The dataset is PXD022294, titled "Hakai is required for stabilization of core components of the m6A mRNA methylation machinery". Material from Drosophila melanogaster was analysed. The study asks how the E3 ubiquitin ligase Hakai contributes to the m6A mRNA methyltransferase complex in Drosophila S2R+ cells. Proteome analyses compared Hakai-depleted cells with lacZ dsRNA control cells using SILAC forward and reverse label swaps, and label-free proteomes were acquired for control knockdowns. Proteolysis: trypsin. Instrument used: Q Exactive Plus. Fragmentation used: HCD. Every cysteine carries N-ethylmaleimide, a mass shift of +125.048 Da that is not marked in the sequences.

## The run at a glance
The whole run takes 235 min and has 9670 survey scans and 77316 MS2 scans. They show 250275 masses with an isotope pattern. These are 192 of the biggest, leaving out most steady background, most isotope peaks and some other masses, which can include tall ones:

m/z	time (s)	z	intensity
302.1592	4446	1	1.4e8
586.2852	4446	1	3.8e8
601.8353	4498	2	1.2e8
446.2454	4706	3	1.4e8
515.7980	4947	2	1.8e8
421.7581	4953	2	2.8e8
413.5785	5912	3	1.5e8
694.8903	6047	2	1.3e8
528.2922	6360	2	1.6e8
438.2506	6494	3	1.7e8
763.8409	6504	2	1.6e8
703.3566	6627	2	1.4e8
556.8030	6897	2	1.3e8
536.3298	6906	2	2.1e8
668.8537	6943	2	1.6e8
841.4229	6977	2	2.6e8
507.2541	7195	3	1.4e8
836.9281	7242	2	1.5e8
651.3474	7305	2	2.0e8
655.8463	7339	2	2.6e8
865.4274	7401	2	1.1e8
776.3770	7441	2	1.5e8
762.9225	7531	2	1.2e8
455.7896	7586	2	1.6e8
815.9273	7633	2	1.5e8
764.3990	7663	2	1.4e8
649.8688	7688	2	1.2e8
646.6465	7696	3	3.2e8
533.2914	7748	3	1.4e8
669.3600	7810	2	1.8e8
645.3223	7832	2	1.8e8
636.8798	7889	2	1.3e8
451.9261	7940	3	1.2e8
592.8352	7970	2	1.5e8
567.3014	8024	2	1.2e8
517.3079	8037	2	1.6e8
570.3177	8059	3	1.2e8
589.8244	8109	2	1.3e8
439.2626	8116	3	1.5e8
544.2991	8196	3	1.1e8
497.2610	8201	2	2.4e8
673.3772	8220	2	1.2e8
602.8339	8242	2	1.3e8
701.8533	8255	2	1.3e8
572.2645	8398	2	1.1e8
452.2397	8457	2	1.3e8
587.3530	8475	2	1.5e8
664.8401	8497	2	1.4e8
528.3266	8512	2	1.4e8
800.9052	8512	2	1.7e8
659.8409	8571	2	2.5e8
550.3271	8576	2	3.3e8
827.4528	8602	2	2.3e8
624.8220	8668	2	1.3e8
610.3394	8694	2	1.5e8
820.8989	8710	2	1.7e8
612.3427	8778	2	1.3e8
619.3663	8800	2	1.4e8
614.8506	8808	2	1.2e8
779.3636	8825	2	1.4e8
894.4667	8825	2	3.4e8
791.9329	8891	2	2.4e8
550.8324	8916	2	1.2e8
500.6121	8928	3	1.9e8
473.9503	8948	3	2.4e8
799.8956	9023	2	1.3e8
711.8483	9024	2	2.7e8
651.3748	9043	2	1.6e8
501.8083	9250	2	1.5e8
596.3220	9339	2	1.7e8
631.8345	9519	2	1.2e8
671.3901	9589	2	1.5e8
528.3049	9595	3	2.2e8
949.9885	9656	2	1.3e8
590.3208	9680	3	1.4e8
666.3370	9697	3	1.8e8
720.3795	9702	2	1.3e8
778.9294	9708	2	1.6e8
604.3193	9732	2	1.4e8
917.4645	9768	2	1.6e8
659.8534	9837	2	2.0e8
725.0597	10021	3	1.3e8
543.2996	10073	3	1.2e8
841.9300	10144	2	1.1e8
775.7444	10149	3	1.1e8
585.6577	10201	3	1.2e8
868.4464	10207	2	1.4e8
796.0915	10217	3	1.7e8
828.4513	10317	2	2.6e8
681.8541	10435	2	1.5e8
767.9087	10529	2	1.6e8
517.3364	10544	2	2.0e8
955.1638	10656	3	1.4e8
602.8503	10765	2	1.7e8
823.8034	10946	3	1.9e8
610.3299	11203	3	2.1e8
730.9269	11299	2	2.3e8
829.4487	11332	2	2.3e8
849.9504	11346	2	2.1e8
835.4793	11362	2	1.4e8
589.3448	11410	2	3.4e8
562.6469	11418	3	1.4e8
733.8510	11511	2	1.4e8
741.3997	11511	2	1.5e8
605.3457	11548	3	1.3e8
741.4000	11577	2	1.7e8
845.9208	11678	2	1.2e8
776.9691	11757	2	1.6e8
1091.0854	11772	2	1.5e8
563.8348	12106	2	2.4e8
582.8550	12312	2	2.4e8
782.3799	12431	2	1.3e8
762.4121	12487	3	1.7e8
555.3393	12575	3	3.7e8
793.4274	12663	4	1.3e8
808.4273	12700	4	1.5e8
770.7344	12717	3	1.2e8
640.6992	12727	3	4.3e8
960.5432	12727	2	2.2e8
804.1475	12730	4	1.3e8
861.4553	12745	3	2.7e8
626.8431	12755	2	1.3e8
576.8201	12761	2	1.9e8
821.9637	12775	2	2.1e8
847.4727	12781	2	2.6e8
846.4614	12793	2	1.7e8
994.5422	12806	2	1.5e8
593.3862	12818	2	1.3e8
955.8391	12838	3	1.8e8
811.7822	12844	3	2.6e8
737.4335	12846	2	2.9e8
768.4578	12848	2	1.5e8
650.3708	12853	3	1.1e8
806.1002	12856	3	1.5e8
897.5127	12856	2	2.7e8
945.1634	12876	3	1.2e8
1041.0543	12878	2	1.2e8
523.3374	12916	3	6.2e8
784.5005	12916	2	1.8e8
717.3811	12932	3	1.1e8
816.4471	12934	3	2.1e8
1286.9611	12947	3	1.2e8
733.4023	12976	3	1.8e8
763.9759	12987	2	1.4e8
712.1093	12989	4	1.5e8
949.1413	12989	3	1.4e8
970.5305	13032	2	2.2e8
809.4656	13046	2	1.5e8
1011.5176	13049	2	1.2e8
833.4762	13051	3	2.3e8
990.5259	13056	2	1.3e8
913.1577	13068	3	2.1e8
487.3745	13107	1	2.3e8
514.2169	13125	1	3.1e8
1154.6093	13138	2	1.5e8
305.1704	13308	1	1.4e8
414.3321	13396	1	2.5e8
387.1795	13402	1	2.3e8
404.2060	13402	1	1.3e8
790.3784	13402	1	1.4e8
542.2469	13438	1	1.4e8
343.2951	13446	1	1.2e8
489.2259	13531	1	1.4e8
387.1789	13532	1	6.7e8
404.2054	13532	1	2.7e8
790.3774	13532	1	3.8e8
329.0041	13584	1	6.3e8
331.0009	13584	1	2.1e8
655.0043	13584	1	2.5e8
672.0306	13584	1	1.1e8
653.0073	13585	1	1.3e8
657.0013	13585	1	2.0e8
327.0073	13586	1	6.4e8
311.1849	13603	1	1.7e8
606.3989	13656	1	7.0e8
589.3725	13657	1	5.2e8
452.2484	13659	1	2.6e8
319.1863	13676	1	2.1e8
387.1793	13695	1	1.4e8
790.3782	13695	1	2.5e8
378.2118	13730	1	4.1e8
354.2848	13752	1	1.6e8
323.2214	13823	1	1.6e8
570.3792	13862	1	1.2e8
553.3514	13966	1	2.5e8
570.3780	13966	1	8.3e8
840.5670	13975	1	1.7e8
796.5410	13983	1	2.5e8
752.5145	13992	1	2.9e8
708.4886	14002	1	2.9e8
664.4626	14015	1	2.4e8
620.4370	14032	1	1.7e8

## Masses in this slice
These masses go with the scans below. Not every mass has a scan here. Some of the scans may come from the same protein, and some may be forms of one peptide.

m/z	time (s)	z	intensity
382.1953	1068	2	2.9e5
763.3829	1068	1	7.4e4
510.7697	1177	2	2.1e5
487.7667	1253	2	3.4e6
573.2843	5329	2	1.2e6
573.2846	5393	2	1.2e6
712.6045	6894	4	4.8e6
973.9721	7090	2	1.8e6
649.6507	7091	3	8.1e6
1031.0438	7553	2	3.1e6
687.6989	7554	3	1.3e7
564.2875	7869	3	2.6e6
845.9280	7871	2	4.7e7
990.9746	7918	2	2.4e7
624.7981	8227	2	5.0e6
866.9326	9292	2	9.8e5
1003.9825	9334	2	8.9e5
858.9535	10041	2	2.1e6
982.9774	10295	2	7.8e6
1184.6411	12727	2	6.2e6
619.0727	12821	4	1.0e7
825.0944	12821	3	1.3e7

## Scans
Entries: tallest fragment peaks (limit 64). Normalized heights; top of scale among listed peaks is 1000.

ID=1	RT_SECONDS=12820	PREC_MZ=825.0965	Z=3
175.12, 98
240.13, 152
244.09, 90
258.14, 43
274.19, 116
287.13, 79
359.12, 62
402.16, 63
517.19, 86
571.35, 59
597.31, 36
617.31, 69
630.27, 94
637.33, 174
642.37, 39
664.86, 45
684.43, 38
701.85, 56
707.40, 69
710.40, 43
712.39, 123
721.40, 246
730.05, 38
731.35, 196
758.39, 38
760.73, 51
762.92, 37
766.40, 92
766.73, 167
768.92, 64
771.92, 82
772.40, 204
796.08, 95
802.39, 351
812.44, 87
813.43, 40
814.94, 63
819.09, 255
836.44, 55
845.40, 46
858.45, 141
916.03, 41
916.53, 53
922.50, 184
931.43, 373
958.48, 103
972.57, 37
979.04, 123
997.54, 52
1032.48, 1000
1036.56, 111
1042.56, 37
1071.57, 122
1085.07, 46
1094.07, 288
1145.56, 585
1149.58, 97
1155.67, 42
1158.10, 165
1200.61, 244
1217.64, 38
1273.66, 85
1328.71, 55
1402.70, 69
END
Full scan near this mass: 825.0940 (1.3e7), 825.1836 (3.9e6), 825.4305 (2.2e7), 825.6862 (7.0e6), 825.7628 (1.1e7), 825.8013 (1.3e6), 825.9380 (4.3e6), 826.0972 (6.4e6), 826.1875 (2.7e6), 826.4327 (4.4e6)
Ranking:
1. SAQDDLKSLLEKLTEANCTIR - 90%
Peak labels: 175.12 (y1); 617.31 (y4); 731.35 (y5); 802.39 (y6); 931.43 (y7); 1032.48 (y8); 1145.56 (y9); 1273.66 (y10); 637.33 (y10^2); 1402.70 (y11); 701.85 (y11^2); 758.39 (y12^2); 814.94 (y13^2); 858.45 (y14^2); 922.50 (y15^2); 979.04 (y16^2); 1036.56 (y17^2); 1094.07 (y18^2); 1158.10 (y19^2); 772.40 (y19^3); 796.08 (y20^3); 287.13 (b3); 402.16 (b4); 517.19 (b5); 630.27 (b6); 845.40 (b8); 958.48 (b9); 1071.57 (b10); 1200.61 (b11); 1328.71 (b12); 664.86 (b12^2); 721.40 (b13^2); 771.92 (b14^2); 836.44 (b15^2); 1085.07 (y18-H2O^2); 1149.58 (y19-NH3^2); 712.39 (b13-H2O^2); 762.92 (b14-H2O^2); 819.09 (p-H2O^3); 240.13 (internal EK-H2O); 244.09 (internal QD); 258.14 (internal EK); 359.12 (internal QDD)

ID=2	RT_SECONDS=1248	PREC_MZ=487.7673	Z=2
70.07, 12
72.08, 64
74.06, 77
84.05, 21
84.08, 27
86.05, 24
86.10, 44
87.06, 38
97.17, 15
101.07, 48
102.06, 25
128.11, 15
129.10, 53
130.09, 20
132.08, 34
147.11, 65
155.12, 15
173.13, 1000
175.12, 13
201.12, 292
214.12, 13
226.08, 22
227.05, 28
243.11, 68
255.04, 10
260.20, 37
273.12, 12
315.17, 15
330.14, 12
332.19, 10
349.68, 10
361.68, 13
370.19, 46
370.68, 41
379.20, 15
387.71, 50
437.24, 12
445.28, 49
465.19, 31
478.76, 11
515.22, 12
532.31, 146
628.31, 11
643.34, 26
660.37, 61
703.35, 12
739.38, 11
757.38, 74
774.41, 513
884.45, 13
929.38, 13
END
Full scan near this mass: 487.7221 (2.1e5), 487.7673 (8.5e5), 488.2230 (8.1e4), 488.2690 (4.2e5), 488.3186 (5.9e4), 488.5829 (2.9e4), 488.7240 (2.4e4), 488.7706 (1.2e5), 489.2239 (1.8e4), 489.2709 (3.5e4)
Ranking:
1. TVNQSGQLK - 99%
Peak labels: 147.11 (y1); 260.20 (y2); 445.28 (y4); 532.31 (y5); 660.37 (y6); 774.41 (y7); 387.71 (y7^2); 437.24 (y8^2); 201.12 (b2); 315.17 (b3); 129.10 (y1-H2O); 130.09 (y1-NH3); 643.34 (y6-NH3); 757.38 (y7-NH3); 379.20 (y7-NH3^2); 74.06 (a1); 173.13 (a2); 478.76 (p-H2O^2); 214.12 (internal VN); 243.11 (internal NQ); 273.12 (internal QSG); 330.14 (internal NQS); 72.08 (immonium V); 84.05 (immonium Q-NH3); 84.08 (immonium K-NH3); 86.10 (immonium L/I); 87.06 (immonium N); 101.07 (immonium Q)

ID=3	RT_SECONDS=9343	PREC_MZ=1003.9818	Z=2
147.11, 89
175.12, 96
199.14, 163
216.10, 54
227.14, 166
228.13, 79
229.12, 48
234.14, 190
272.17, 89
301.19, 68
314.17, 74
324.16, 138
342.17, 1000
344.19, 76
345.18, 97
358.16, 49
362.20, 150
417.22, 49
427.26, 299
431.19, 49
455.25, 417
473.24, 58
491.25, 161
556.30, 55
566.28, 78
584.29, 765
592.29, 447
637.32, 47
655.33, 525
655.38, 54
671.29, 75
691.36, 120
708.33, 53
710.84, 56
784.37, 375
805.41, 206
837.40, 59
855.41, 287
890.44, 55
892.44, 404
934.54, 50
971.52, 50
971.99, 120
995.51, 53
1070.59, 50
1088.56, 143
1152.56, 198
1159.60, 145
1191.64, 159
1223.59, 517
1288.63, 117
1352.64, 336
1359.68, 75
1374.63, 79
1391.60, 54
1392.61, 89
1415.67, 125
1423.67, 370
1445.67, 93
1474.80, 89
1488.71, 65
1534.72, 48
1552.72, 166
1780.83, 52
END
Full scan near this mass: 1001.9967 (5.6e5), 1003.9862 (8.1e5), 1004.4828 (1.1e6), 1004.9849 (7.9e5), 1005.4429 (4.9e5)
Ranking:
1. (+26)-ISDLEAEAM(ox)LSNVTEQSK - 90%
Peak labels: 147.11 (y1); 234.14 (y2); 362.20 (y3); 491.25 (y4); 592.29 (y5); 691.36 (y6); 805.41 (y7); 892.44 (y8); 1152.56 (y10); 1223.59 (y11); 1352.64 (y12); 1423.67 (y13); 1552.72 (y14); 1780.83 (y16); 227.14 (b2); 342.17 (b3); 455.25 (b4); 584.29 (b5); 655.33 (b6); 784.37 (b7); 855.41 (b8); 1415.67 (b13); 344.19 (y3-H2O); 345.18 (y3-NH3); 473.24 (y4-H2O); 1088.56 (y10-CH4SO); 1159.60 (y11-CH4SO); 1288.63 (y12-CH4SO); 1359.68 (y13-CH4SO); 1488.71 (y14-CH4SO); 1534.72 (y14-H2O); 324.16 (b3-H2O); 566.28 (b5-H2O); 637.32 (b6-H2O); 837.40 (b8-H2O); 199.14 (a2); 314.17 (a3); 427.26 (a4); 556.30 (a5); 971.99 (p-CH4SO^2); 216.10 (internal QS); 229.12 (internal DL); 358.16 (internal DLE)

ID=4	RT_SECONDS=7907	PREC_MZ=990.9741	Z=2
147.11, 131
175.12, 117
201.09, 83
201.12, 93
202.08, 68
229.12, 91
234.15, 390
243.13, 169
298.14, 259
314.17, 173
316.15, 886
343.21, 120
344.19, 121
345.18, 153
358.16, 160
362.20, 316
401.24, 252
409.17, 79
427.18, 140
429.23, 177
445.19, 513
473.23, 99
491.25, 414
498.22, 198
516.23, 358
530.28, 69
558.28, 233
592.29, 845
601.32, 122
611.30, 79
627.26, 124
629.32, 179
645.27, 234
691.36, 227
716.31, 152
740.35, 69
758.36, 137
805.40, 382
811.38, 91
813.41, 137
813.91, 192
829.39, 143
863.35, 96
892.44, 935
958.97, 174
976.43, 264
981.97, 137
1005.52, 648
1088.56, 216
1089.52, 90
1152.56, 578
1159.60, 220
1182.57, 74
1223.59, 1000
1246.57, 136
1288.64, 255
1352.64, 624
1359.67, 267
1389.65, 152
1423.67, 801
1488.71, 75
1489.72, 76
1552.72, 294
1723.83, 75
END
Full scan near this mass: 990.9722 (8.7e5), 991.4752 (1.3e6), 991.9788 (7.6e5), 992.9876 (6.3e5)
Relative to scan 3, this peptide measures about 26.02 Da lighter. Shared peaks include scan 3's y6, y7, y8, y10, y11, y12, y13 and y14. Moved by the same mass: scan 3's b2 to 201.12, b3 to 316.15, b4 to 429.23, b5 to 558.28, b6 to 629.32.
Ranking:
1. ISDLEAEAM(ox)LSNVTEQSK - 99%
Peak labels: 147.11 (y1); 234.15 (y2); 362.20 (y3); 491.25 (y4); 592.29 (y5); 691.36 (y6); 805.40 (y7); 892.44 (y8); 1005.52 (y9); 1152.56 (y10); 1223.59 (y11); 1352.64 (y12); 1423.67 (y13); 1552.72 (y14); 201.12 (b2); 316.15 (b3); 429.23 (b4); 558.28 (b5); 629.32 (b6); 758.36 (b7); 829.39 (b8); 976.43 (b9); 1089.52 (b10); 1389.65 (b13); 344.19 (y3-H2O); 345.18 (y3-NH3); 473.23 (y4-H2O); 1088.56 (y10-CH4SO); 1159.60 (y11-CH4SO); 1288.64 (y12-CH4SO); 1359.67 (y13-CH4SO); 1488.71 (y14-CH4SO); 298.14 (b3-H2O); 611.30 (b6-H2O); 740.35 (b7-H2O); 811.38 (b8-H2O); 401.24 (a4); 530.28 (a5); 601.32 (a6); 958.97 (p-CH4SO^2); 981.97 (p-H2O^2); 201.09 (internal EA); 202.08 (internal SN); 229.12 (internal DL); 243.13 (internal LE); 314.17 (internal LEA); 358.16 (internal DLE); 445.19 (internal SDLE); 1489.72 (y14-CH4SO M+1)

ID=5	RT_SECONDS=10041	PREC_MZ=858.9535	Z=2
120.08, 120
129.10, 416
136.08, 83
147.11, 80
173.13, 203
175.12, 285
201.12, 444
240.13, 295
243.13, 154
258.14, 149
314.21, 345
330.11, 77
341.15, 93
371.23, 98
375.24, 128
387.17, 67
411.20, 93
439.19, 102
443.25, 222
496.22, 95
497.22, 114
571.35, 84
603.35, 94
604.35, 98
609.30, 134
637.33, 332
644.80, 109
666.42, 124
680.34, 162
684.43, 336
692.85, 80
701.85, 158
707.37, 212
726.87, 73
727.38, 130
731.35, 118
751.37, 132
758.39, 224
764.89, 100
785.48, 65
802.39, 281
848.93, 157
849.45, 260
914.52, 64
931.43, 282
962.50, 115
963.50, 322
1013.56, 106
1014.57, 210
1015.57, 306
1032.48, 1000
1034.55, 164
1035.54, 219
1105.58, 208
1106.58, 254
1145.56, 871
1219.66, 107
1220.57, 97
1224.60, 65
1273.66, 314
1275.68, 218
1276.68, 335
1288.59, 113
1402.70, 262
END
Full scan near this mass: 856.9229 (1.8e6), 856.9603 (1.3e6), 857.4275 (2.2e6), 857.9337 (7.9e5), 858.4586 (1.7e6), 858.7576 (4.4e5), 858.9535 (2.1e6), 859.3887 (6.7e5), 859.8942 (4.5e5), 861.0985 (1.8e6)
Ranking:
1. SLLEKLTEANCTIR isolated at M+1 - 99%
Peak labels: 175.12 (y1); 731.35 (y5); 802.39 (y6); 931.43 (y7); 1032.48 (y8); 1145.56 (y9); 1273.66 (y10); 637.33 (y10^2); 1402.70 (y11); 701.85 (y11^2); 758.39 (y12^2); 201.12 (b2); 314.21 (b3); 443.25 (b4); 571.35 (b5); 684.43 (b6); 785.48 (b7); 914.52 (b8); 692.85 (y11-H2O^2); 666.42 (b6-H2O); 173.13 (a2); 849.45 (p-H2O^2); 240.13 (internal EK-H2O); 243.13 (internal LE); 258.14 (internal EK); 330.11 (internal CT); 371.23 (internal LEK)

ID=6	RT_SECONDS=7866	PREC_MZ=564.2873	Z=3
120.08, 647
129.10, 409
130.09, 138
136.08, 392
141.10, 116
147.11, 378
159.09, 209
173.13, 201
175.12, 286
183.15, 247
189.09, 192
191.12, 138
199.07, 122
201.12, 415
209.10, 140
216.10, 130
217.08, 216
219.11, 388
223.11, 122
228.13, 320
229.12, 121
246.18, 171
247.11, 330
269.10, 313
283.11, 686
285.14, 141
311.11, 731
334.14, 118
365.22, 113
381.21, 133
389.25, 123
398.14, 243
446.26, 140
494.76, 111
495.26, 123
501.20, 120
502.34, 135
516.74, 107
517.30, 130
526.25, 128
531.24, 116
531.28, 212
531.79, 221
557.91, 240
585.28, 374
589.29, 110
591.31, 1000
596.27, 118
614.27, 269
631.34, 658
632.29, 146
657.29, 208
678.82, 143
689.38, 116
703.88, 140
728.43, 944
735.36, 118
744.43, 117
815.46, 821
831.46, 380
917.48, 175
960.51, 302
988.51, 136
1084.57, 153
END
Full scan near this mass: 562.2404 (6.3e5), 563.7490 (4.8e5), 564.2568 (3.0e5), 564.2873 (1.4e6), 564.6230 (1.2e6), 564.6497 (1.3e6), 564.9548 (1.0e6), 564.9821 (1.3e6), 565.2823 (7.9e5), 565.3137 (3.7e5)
Ranking:
1. SENTSLVESLNAAEVK - 99%
Peak labels: 147.11 (y1); 246.18 (y2); 446.26 (y4); 517.30 (y5); 631.34 (y6); 744.43 (y7); 831.46 (y8); 960.51 (y9); 217.08 (b2); 632.29 (b6); 129.10 (y1-H2O); 130.09 (y1-NH3); 199.07 (b2-H2O); 501.20 (b5-H2O); 614.27 (b6-H2O); 189.09 (a2)

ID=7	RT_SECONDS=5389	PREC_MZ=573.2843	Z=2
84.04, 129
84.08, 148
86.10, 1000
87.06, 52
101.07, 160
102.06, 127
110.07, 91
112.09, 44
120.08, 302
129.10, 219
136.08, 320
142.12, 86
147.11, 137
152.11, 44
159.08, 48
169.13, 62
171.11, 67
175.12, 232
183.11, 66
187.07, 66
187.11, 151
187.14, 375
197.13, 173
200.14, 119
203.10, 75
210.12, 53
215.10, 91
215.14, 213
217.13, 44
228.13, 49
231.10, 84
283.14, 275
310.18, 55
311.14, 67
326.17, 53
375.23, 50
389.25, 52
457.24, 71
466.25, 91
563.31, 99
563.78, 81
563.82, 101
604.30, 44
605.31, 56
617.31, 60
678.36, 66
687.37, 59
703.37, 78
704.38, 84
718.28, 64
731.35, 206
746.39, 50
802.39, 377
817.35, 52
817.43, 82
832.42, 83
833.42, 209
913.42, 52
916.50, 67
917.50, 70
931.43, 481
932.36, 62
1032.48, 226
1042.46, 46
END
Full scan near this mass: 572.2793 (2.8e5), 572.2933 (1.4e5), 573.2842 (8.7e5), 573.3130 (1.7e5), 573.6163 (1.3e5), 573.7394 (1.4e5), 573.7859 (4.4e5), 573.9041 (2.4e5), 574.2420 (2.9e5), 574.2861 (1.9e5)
Against scan 1, this peptide measures about 1327.71 Da lighter. The peaks in common include that scan's y1, y4, y5, y6, y7 and y8.
Ranking:
1. LTEANCTIR - 99%
Peak labels: 175.12 (y1); 389.25 (y3); 617.31 (y4); 731.35 (y5); 802.39 (y6); 931.43 (y7); 1032.48 (y8); 215.14 (b2); 913.42 (y7-H2O); 197.13 (b2-H2O); 326.17 (b3-H2O); 187.14 (a2); 203.10 (internal TE-CO); 231.10 (internal TE); 84.04 (immonium E-H2O); 86.10 (immonium L/I); 87.06 (immonium N); 102.06 (immonium E); 112.09 (immonium R-NH3)

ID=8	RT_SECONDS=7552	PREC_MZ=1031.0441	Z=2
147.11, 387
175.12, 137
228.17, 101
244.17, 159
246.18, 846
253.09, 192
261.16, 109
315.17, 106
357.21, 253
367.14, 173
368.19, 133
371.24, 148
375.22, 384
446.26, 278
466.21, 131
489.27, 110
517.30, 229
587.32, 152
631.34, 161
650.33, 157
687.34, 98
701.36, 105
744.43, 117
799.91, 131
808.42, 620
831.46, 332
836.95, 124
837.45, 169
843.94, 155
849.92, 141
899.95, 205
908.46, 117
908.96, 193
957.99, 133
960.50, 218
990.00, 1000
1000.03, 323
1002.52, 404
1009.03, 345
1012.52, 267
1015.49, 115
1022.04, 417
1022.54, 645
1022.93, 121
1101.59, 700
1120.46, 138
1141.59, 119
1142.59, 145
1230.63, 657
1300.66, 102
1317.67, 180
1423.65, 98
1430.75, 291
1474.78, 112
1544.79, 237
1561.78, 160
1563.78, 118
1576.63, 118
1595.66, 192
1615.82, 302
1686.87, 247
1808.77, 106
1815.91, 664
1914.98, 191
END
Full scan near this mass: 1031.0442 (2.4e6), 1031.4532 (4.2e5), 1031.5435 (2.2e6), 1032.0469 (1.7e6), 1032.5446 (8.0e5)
Relative to scan 6, this peptide measures about 370.23 Da heavier. The peaks in common include that scan's y1, y2, y4, y5, y6, y7, y8 and y9. Moved by the same mass: scan 6's b2 to 587.32 (b5 here), b6 to 1002.52 (b9 here).
Ranking:
1. TLRSENTSLVESLNAAEVK - 99%
Peak labels: 147.11 (y1); 246.18 (y2); 375.22 (y3); 446.26 (y4); 517.30 (y5); 631.34 (y6); 744.43 (y7); 831.46 (y8); 960.50 (y9); 1474.78 (y14); 371.24 (b3); 587.32 (b5); 701.36 (b6); 1002.52 (b9); 1101.59 (b10); 1230.63 (b11); 1317.67 (b12); 1430.75 (b13); 1544.79 (b14); 1615.82 (b15); 808.42 (b15^2); 1686.87 (b16); 843.94 (b16^2); 1815.91 (b17); 908.46 (b17^2); 1914.98 (b18); 957.99 (b18^2); 228.17 (y2-H2O); 357.21 (y3-H2O); 650.33 (b12-H2O^2); 799.91 (b15-NH3^2); 899.95 (b17-NH3^2); 1022.04 (p-H2O^2); 1022.54 (p-NH3^2); 315.17 (internal SLN); 908.96 (b17^2 M+1)

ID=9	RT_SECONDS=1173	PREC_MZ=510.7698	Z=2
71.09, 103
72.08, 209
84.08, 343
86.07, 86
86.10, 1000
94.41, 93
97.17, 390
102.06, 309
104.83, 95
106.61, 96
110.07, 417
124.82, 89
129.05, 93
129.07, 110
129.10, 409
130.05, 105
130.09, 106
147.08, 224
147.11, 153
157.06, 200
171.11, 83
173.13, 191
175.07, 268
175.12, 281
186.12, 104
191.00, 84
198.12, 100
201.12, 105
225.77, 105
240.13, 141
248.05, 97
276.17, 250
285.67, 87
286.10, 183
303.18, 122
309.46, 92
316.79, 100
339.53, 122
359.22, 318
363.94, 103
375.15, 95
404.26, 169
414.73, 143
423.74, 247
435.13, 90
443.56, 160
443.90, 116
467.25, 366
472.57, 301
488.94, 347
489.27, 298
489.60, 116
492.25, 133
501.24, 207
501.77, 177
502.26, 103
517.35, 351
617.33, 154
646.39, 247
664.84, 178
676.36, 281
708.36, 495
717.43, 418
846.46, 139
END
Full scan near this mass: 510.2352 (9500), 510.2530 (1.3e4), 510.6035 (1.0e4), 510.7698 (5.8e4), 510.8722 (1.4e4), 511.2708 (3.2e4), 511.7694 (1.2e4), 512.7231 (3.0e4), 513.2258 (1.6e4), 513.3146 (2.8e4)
Ranking:
1. SSEAELKTR - 99%
Peak labels: 175.12 (y1); 276.17 (y2); 404.26 (y3); 517.35 (y4); 646.39 (y5); 717.43 (y6); 359.22 (y6^2); 846.46 (y7); 423.74 (y7^2); 467.25 (y8^2); 175.07 (b2); 375.15 (b4); 414.73 (y7-H2O^2); 157.06 (b2-H2O); 286.10 (b3-H2O); 147.08 (a2); 501.77 (p-H2O^2); 502.26 (p-NH3^2); 84.08 (immonium K-NH3); 86.10 (immonium L/I); 102.06 (immonium E)

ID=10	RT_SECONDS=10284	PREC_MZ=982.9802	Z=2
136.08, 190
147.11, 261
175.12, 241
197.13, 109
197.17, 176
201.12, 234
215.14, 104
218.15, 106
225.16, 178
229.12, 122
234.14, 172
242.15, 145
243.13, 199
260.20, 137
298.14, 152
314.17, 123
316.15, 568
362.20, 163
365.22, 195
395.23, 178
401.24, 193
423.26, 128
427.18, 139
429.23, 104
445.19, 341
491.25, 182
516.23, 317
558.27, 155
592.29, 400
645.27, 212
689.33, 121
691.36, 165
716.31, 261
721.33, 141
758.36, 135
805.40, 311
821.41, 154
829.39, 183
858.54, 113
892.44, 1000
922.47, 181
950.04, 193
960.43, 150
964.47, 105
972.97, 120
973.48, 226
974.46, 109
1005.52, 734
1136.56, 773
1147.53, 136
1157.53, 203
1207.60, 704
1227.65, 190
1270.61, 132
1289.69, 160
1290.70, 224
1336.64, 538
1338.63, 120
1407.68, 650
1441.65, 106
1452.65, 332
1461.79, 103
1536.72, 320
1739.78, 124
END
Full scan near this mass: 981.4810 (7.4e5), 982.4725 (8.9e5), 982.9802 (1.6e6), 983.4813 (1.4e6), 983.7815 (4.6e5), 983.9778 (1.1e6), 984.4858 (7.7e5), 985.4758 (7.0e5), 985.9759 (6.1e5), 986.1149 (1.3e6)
Relative to scan 4, this peptide measures about 15.99 Da lighter. The peaks in common include that scan's y2, y3, y4, y5, y6, y7, y8 and y9. Moved by the same mass: that scan's b9 to 960.43, y10 to 1136.56, y11 to 1207.60, y12 to 1336.64, y13 to 1407.68.
Ranking:
1. ISDLEAEAMLSNVTEQSK - 99%
Peak labels: 147.11 (y1); 234.14 (y2); 362.20 (y3); 491.25 (y4); 592.29 (y5); 691.36 (y6); 805.40 (y7); 892.44 (y8); 1005.52 (y9); 1136.56 (y10); 1207.60 (y11); 1336.64 (y12); 1407.68 (y13); 1536.72 (y14); 201.12 (b2); 316.15 (b3); 429.23 (b4); 558.27 (b5); 758.36 (b7); 829.39 (b8); 960.43 (b9); 298.14 (b3-H2O); 401.24 (a4); 974.46 (p-NH3^2); 215.14 (internal LE-CO); 229.12 (internal DL); 243.13 (internal LE); 314.17 (internal LEA); 445.19 (internal SDLE)

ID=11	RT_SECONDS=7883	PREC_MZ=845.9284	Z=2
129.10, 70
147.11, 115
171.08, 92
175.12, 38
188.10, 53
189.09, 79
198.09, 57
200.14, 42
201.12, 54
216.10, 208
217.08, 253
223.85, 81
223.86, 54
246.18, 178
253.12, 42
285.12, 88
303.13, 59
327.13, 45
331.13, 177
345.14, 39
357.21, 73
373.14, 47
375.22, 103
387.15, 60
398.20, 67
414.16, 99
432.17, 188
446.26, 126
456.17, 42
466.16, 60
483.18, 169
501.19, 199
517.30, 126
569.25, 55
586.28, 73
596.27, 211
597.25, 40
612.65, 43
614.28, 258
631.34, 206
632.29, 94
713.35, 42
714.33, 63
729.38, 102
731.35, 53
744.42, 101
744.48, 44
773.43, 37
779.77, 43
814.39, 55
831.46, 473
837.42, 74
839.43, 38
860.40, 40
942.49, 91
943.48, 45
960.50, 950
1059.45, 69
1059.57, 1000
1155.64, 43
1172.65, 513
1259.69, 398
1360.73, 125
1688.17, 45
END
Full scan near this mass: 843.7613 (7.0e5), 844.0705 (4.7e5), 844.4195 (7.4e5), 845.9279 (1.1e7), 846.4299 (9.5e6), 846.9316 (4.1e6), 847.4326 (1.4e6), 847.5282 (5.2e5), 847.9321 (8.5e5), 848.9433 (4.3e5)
Same neutral mass as scan 6, at another charge and at about the same time. Shared peaks include that scan's y1, y2, y4, y5, y6, y7, y8 and y9.
Ranking:
1. SENTSLVESLNAAEVK - 99%
Peak labels: 147.11 (y1); 246.18 (y2); 375.22 (y3); 446.26 (y4); 517.30 (y5); 631.34 (y6); 744.42 (y7); 831.46 (y8); 960.50 (y9); 1059.57 (y10); 1172.65 (y11); 1259.69 (y12); 1360.73 (y13); 217.08 (b2); 331.13 (b3); 432.17 (b4); 632.29 (b6); 731.35 (b7); 860.40 (b8); 129.10 (y1-H2O); 357.21 (y3-H2O); 942.49 (y9-H2O); 943.48 (y9-NH3); 1155.64 (y11-NH3); 729.38 (y14-NH3^2); 414.16 (b4-H2O); 501.19 (b5-H2O); 614.28 (b6-H2O); 713.35 (b7-H2O); 714.33 (b7-NH3); 189.09 (a2); 303.13 (a3); 837.42 (p-NH3^2); 188.10 (internal NT-CO); 198.09 (internal NT-H2O); 201.12 (internal SL); 216.10 (internal NT); 327.13 (internal ENT-H2O); 345.14 (internal ENT)

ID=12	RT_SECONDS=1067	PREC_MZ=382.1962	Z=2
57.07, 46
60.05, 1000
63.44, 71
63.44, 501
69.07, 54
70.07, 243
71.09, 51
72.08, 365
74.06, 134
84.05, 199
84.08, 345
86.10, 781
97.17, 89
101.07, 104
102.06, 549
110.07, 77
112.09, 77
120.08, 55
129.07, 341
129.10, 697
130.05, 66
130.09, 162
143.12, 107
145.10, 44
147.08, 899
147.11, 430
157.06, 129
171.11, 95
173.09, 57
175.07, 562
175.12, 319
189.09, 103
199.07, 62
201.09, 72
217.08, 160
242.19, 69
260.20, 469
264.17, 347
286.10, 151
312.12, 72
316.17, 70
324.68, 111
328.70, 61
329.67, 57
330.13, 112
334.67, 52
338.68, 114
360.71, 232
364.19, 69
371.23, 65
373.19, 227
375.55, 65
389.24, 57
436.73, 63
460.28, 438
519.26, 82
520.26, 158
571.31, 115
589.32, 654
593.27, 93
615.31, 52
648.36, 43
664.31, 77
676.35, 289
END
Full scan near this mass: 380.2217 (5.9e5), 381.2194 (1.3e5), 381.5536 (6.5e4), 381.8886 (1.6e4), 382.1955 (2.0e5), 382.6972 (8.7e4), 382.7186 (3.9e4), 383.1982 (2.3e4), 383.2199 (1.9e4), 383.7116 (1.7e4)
Compared with scan 9, this peptide measures about 257.15 Da lighter. Shared peaks include that scan's b2. Moved by the same mass: that scan's y3 to 147.11 (y1 here), y4 to 260.20 (y2 here), y5 to 389.24 (y3 here), y6 to 460.28 (y4 here), y7 to 589.32 (y5 here).
Ranking:
1. SSEAELK - 98%
Peak labels: 147.11 (y1); 260.20 (y2); 389.24 (y3); 460.28 (y4); 589.32 (y5); 676.35 (y6); 338.68 (y6^2); 175.07 (b2); 129.10 (y1-H2O); 130.09 (y1-NH3); 242.19 (y2-H2O); 371.23 (y3-H2O); 571.31 (y5-H2O); 329.67 (y6-H2O^2); 157.06 (b2-H2O); 286.10 (b3-H2O); 60.05 (a1); 147.08 (a2); 373.19 (p-H2O^2); 173.09 (internal EA-CO); 189.09 (internal SE-CO); 199.07 (internal SE-H2O); 201.09 (internal EA); 217.08 (internal SE); 312.12 (internal EAE-H2O); 330.13 (internal EAE); 84.05 (immonium E-H2O); 84.08 (immonium K-NH3); 86.10 (immonium L/I); 102.06 (immonium E)

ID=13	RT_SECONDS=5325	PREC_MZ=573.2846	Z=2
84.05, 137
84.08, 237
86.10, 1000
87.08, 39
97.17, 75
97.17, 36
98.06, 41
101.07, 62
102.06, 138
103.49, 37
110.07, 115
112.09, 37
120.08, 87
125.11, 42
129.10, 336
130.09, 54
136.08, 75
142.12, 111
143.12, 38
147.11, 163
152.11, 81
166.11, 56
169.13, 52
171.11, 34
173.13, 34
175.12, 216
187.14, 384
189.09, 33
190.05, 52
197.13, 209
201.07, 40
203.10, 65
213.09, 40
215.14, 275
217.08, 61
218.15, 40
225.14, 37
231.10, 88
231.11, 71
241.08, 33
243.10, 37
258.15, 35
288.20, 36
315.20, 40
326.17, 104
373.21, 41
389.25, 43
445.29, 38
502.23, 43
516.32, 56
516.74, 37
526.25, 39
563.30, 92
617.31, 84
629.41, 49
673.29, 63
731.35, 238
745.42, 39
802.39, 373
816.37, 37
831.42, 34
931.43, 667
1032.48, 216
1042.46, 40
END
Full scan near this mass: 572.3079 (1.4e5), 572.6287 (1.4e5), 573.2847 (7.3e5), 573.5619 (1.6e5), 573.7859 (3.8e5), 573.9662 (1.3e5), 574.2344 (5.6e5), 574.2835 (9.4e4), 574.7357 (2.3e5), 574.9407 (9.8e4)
Same precursor as scan 7. Recurring here: that scan's b2, y1, y3, y4, y5, y6, y7 and y8.
Ranking:
1. LTEANCTIR - 99%
Peak labels: 175.12 (y1); 288.20 (y2); 389.25 (y3); 617.31 (y4); 731.35 (y5); 802.39 (y6); 931.43 (y7); 1032.48 (y8); 516.74 (y8^2); 215.14 (b2); 197.13 (b2-H2O); 326.17 (b3-H2O); 187.14 (a2); 203.10 (internal TE-CO); 213.09 (internal TE-H2O); 231.10 (internal TE); 84.05 (immonium E-H2O); 86.10 (immonium L/I); 102.06 (immonium E); 112.09 (immonium R-NH3)

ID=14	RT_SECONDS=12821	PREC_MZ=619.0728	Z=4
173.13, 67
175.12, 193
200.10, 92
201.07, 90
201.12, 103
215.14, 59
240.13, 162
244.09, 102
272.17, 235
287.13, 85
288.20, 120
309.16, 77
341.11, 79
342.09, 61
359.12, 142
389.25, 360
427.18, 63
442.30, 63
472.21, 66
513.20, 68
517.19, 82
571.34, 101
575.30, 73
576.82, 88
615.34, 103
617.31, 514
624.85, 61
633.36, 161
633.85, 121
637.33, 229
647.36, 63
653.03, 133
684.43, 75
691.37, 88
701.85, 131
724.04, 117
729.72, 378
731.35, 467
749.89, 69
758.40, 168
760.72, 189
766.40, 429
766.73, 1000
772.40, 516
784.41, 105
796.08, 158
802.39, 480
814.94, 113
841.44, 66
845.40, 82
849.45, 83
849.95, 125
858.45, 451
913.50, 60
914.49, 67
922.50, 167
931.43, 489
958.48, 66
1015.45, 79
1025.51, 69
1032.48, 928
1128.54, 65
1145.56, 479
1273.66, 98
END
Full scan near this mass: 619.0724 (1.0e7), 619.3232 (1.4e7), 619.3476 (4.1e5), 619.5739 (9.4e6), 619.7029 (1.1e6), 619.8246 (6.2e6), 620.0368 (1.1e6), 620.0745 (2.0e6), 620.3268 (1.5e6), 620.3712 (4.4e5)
Same neutral mass as scan 1, at another charge and at about the same time. Recurring here: scan 1's y10^2, y11^2, y12^2, y13^2, y14^2, y15^2, y19^3 and y20^3.
Ranking:
1. SAQDDLKSLLEKLTEANCTIR - 99%
Peak labels: 175.12 (y1); 288.20 (y2); 389.25 (y3); 617.31 (y4); 309.16 (y4^2); 731.35 (y5); 802.39 (y6); 931.43 (y7); 1032.48 (y8); 1145.56 (y9); 1273.66 (y10); 637.33 (y10^2); 701.85 (y11^2); 758.40 (y12^2); 814.94 (y13^2); 858.45 (y14^2); 922.50 (y15^2); 615.34 (y15^3); 653.03 (y16^3); 691.37 (y17^3); 729.72 (y18^3); 772.40 (y19^3); 796.08 (y20^3); 287.13 (b3); 517.19 (b5); 845.40 (b8); 958.48 (b9); 1015.45 (y8-NH3); 1128.54 (y9-NH3); 749.89 (y12-NH3^2); 849.45 (y14-H2O^2); 849.95 (y14-NH3^2); 913.50 (y15-H2O^2); 173.13 (internal SL-CO); 200.10 (internal AQ); 201.12 (internal SL); 215.14 (internal LT); 244.09 (internal QD); 359.12 (internal QDD); 442.30 (internal LKSL); 472.21 (internal QDDL)

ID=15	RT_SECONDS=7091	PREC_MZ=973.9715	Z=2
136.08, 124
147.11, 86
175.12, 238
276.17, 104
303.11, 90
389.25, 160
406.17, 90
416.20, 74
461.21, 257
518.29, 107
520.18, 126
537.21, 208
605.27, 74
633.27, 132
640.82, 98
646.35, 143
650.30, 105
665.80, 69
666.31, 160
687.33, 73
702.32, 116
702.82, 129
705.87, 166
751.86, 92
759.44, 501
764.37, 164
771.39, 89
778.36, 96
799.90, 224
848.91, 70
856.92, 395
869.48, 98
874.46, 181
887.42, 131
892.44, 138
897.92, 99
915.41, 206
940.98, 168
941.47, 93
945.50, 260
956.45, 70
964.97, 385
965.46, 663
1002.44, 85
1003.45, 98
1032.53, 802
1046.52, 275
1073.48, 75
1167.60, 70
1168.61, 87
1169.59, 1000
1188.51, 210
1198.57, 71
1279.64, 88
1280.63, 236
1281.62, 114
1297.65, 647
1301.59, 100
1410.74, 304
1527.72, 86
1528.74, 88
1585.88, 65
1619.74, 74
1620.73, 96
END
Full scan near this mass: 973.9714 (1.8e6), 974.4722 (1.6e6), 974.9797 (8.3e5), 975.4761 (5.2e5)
Ranking:
1. YANGMIQHSADIQELTR - 99%
Peak labels: 175.12 (y1); 276.17 (y2); 389.25 (y3); 518.29 (y4); 646.35 (y5); 759.44 (y6); 874.46 (y7); 945.50 (y8); 1032.53 (y9); 1169.59 (y10); 1297.65 (y11); 1410.74 (y12); 705.87 (y12^2); 771.39 (y13^2); 799.90 (y14^2); 856.92 (y15^2); 892.44 (y16^2); 406.17 (b4); 537.21 (b5); 650.30 (b6); 778.36 (b7); 915.41 (b8); 1002.44 (b9); 1073.48 (b10); 1188.51 (b11); 1301.59 (b12); 1279.64 (y11-H2O); 1280.63 (y11-NH3); 640.82 (y11-NH3^2); 520.18 (b5-NH3); 633.27 (b6-NH3); 887.42 (a8); 964.97 (p-H2O^2); 965.46 (p-NH3^2); 303.11 (internal NGM); 416.20 (internal NGMI); 136.08 (immonium Y); 1003.45 (b9 M+1)

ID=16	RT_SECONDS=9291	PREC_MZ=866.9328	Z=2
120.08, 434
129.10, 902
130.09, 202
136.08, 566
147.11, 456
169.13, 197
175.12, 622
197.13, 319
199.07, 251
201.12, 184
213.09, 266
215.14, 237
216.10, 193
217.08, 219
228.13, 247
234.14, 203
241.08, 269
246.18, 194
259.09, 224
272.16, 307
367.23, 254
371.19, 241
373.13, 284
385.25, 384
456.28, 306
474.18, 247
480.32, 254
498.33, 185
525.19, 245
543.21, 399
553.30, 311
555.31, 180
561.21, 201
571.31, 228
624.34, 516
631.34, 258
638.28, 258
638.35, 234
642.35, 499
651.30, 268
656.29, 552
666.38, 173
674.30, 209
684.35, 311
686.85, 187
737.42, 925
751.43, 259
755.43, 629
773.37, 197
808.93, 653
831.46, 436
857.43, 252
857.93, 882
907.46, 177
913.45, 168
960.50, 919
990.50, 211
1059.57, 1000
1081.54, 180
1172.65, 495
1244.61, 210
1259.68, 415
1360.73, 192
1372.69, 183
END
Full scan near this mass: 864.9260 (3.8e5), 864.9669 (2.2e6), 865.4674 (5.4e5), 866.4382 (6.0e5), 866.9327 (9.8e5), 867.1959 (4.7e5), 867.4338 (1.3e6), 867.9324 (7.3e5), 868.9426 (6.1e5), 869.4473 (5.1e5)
Compared with scan 11, the neutral mass is about 42.01 Da heavier. Recurring here: that scan's y2, y6, y8, y9, y10, y11, y12 and y13. Shifted by that mass: scan 11's b2 to 259.09, b3 to 373.13, b4 to 474.18, b6 to 674.30, b7 to 773.37.
Ranking:
1. (ac)-SENTSLVESLNAAEVK - 85%
2. other - 15%
Peak labels: 147.11 (y1); 246.18 (y2); 631.34 (y6); 831.46 (y8); 960.50 (y9); 1059.57 (y10); 1172.65 (y11); 1259.68 (y12); 1360.73 (y13); 259.09 (b2); 373.13 (b3); 474.18 (b4); 561.21 (b5); 674.30 (b6); 773.37 (b7); 129.10 (y1-H2O); 130.09 (y1-NH3); 241.08 (b2-H2O); 543.21 (b5-H2O); 656.29 (b6-H2O); 857.93 (p-H2O^2); 371.19 (internal AAEV)

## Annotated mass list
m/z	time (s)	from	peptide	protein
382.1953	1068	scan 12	SSEAELK	Mgtor (or a close relative)
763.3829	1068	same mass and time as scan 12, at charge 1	SSEAELK	Mgtor (or a close relative)
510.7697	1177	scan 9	SSEAELKTR	Mgtor
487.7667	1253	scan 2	TVNQSGQLK	Mgtor
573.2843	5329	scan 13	LTEANCTIR	Mgtor
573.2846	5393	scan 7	LTEANCTIR	Mgtor
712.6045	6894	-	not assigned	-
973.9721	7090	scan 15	YANGMIQHSADIQELTR	Mgtor
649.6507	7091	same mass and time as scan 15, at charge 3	YANGMIQHSADIQELTR	Mgtor
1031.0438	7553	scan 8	TLRSENTSLVESLNAAEVK	Mgtor
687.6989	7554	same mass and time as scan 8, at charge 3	TLRSENTSLVESLNAAEVK	Mgtor
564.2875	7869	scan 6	SENTSLVESLNAAEVK	Mgtor
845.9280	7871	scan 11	SENTSLVESLNAAEVK	Mgtor
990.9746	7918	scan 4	ISDLEAEAM(ox)LSNVTEQSK	Mgtor
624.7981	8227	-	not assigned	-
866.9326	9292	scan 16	(ac)-SENTSLVESLNAAEVK	Mgtor
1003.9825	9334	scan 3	(+26)-ISDLEAEAM(ox)LSNVTEQSK	Mgtor
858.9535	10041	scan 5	SLLEKLTEANCTIR isolated at M+1	Mgtor
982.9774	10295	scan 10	ISDLEAEAMLSNVTEQSK	Mgtor
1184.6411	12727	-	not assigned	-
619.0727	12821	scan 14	SAQDDLKSLLEKLTEANCTIR	Mgtor
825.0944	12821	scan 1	SAQDDLKSLLEKLTEANCTIR	Mgtor

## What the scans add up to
- Scans 1, 2, 3, 4, 5, 6, 7, 8, 9, 10, 11, 12, 13, 14, 15 and 16: 10 peptides of Nucleoprotein TPR (Mgtor, A1Z8P9). These scans cover residues 998-1090 of its 2346 residues. 1 of the peptides could also come from a close relative.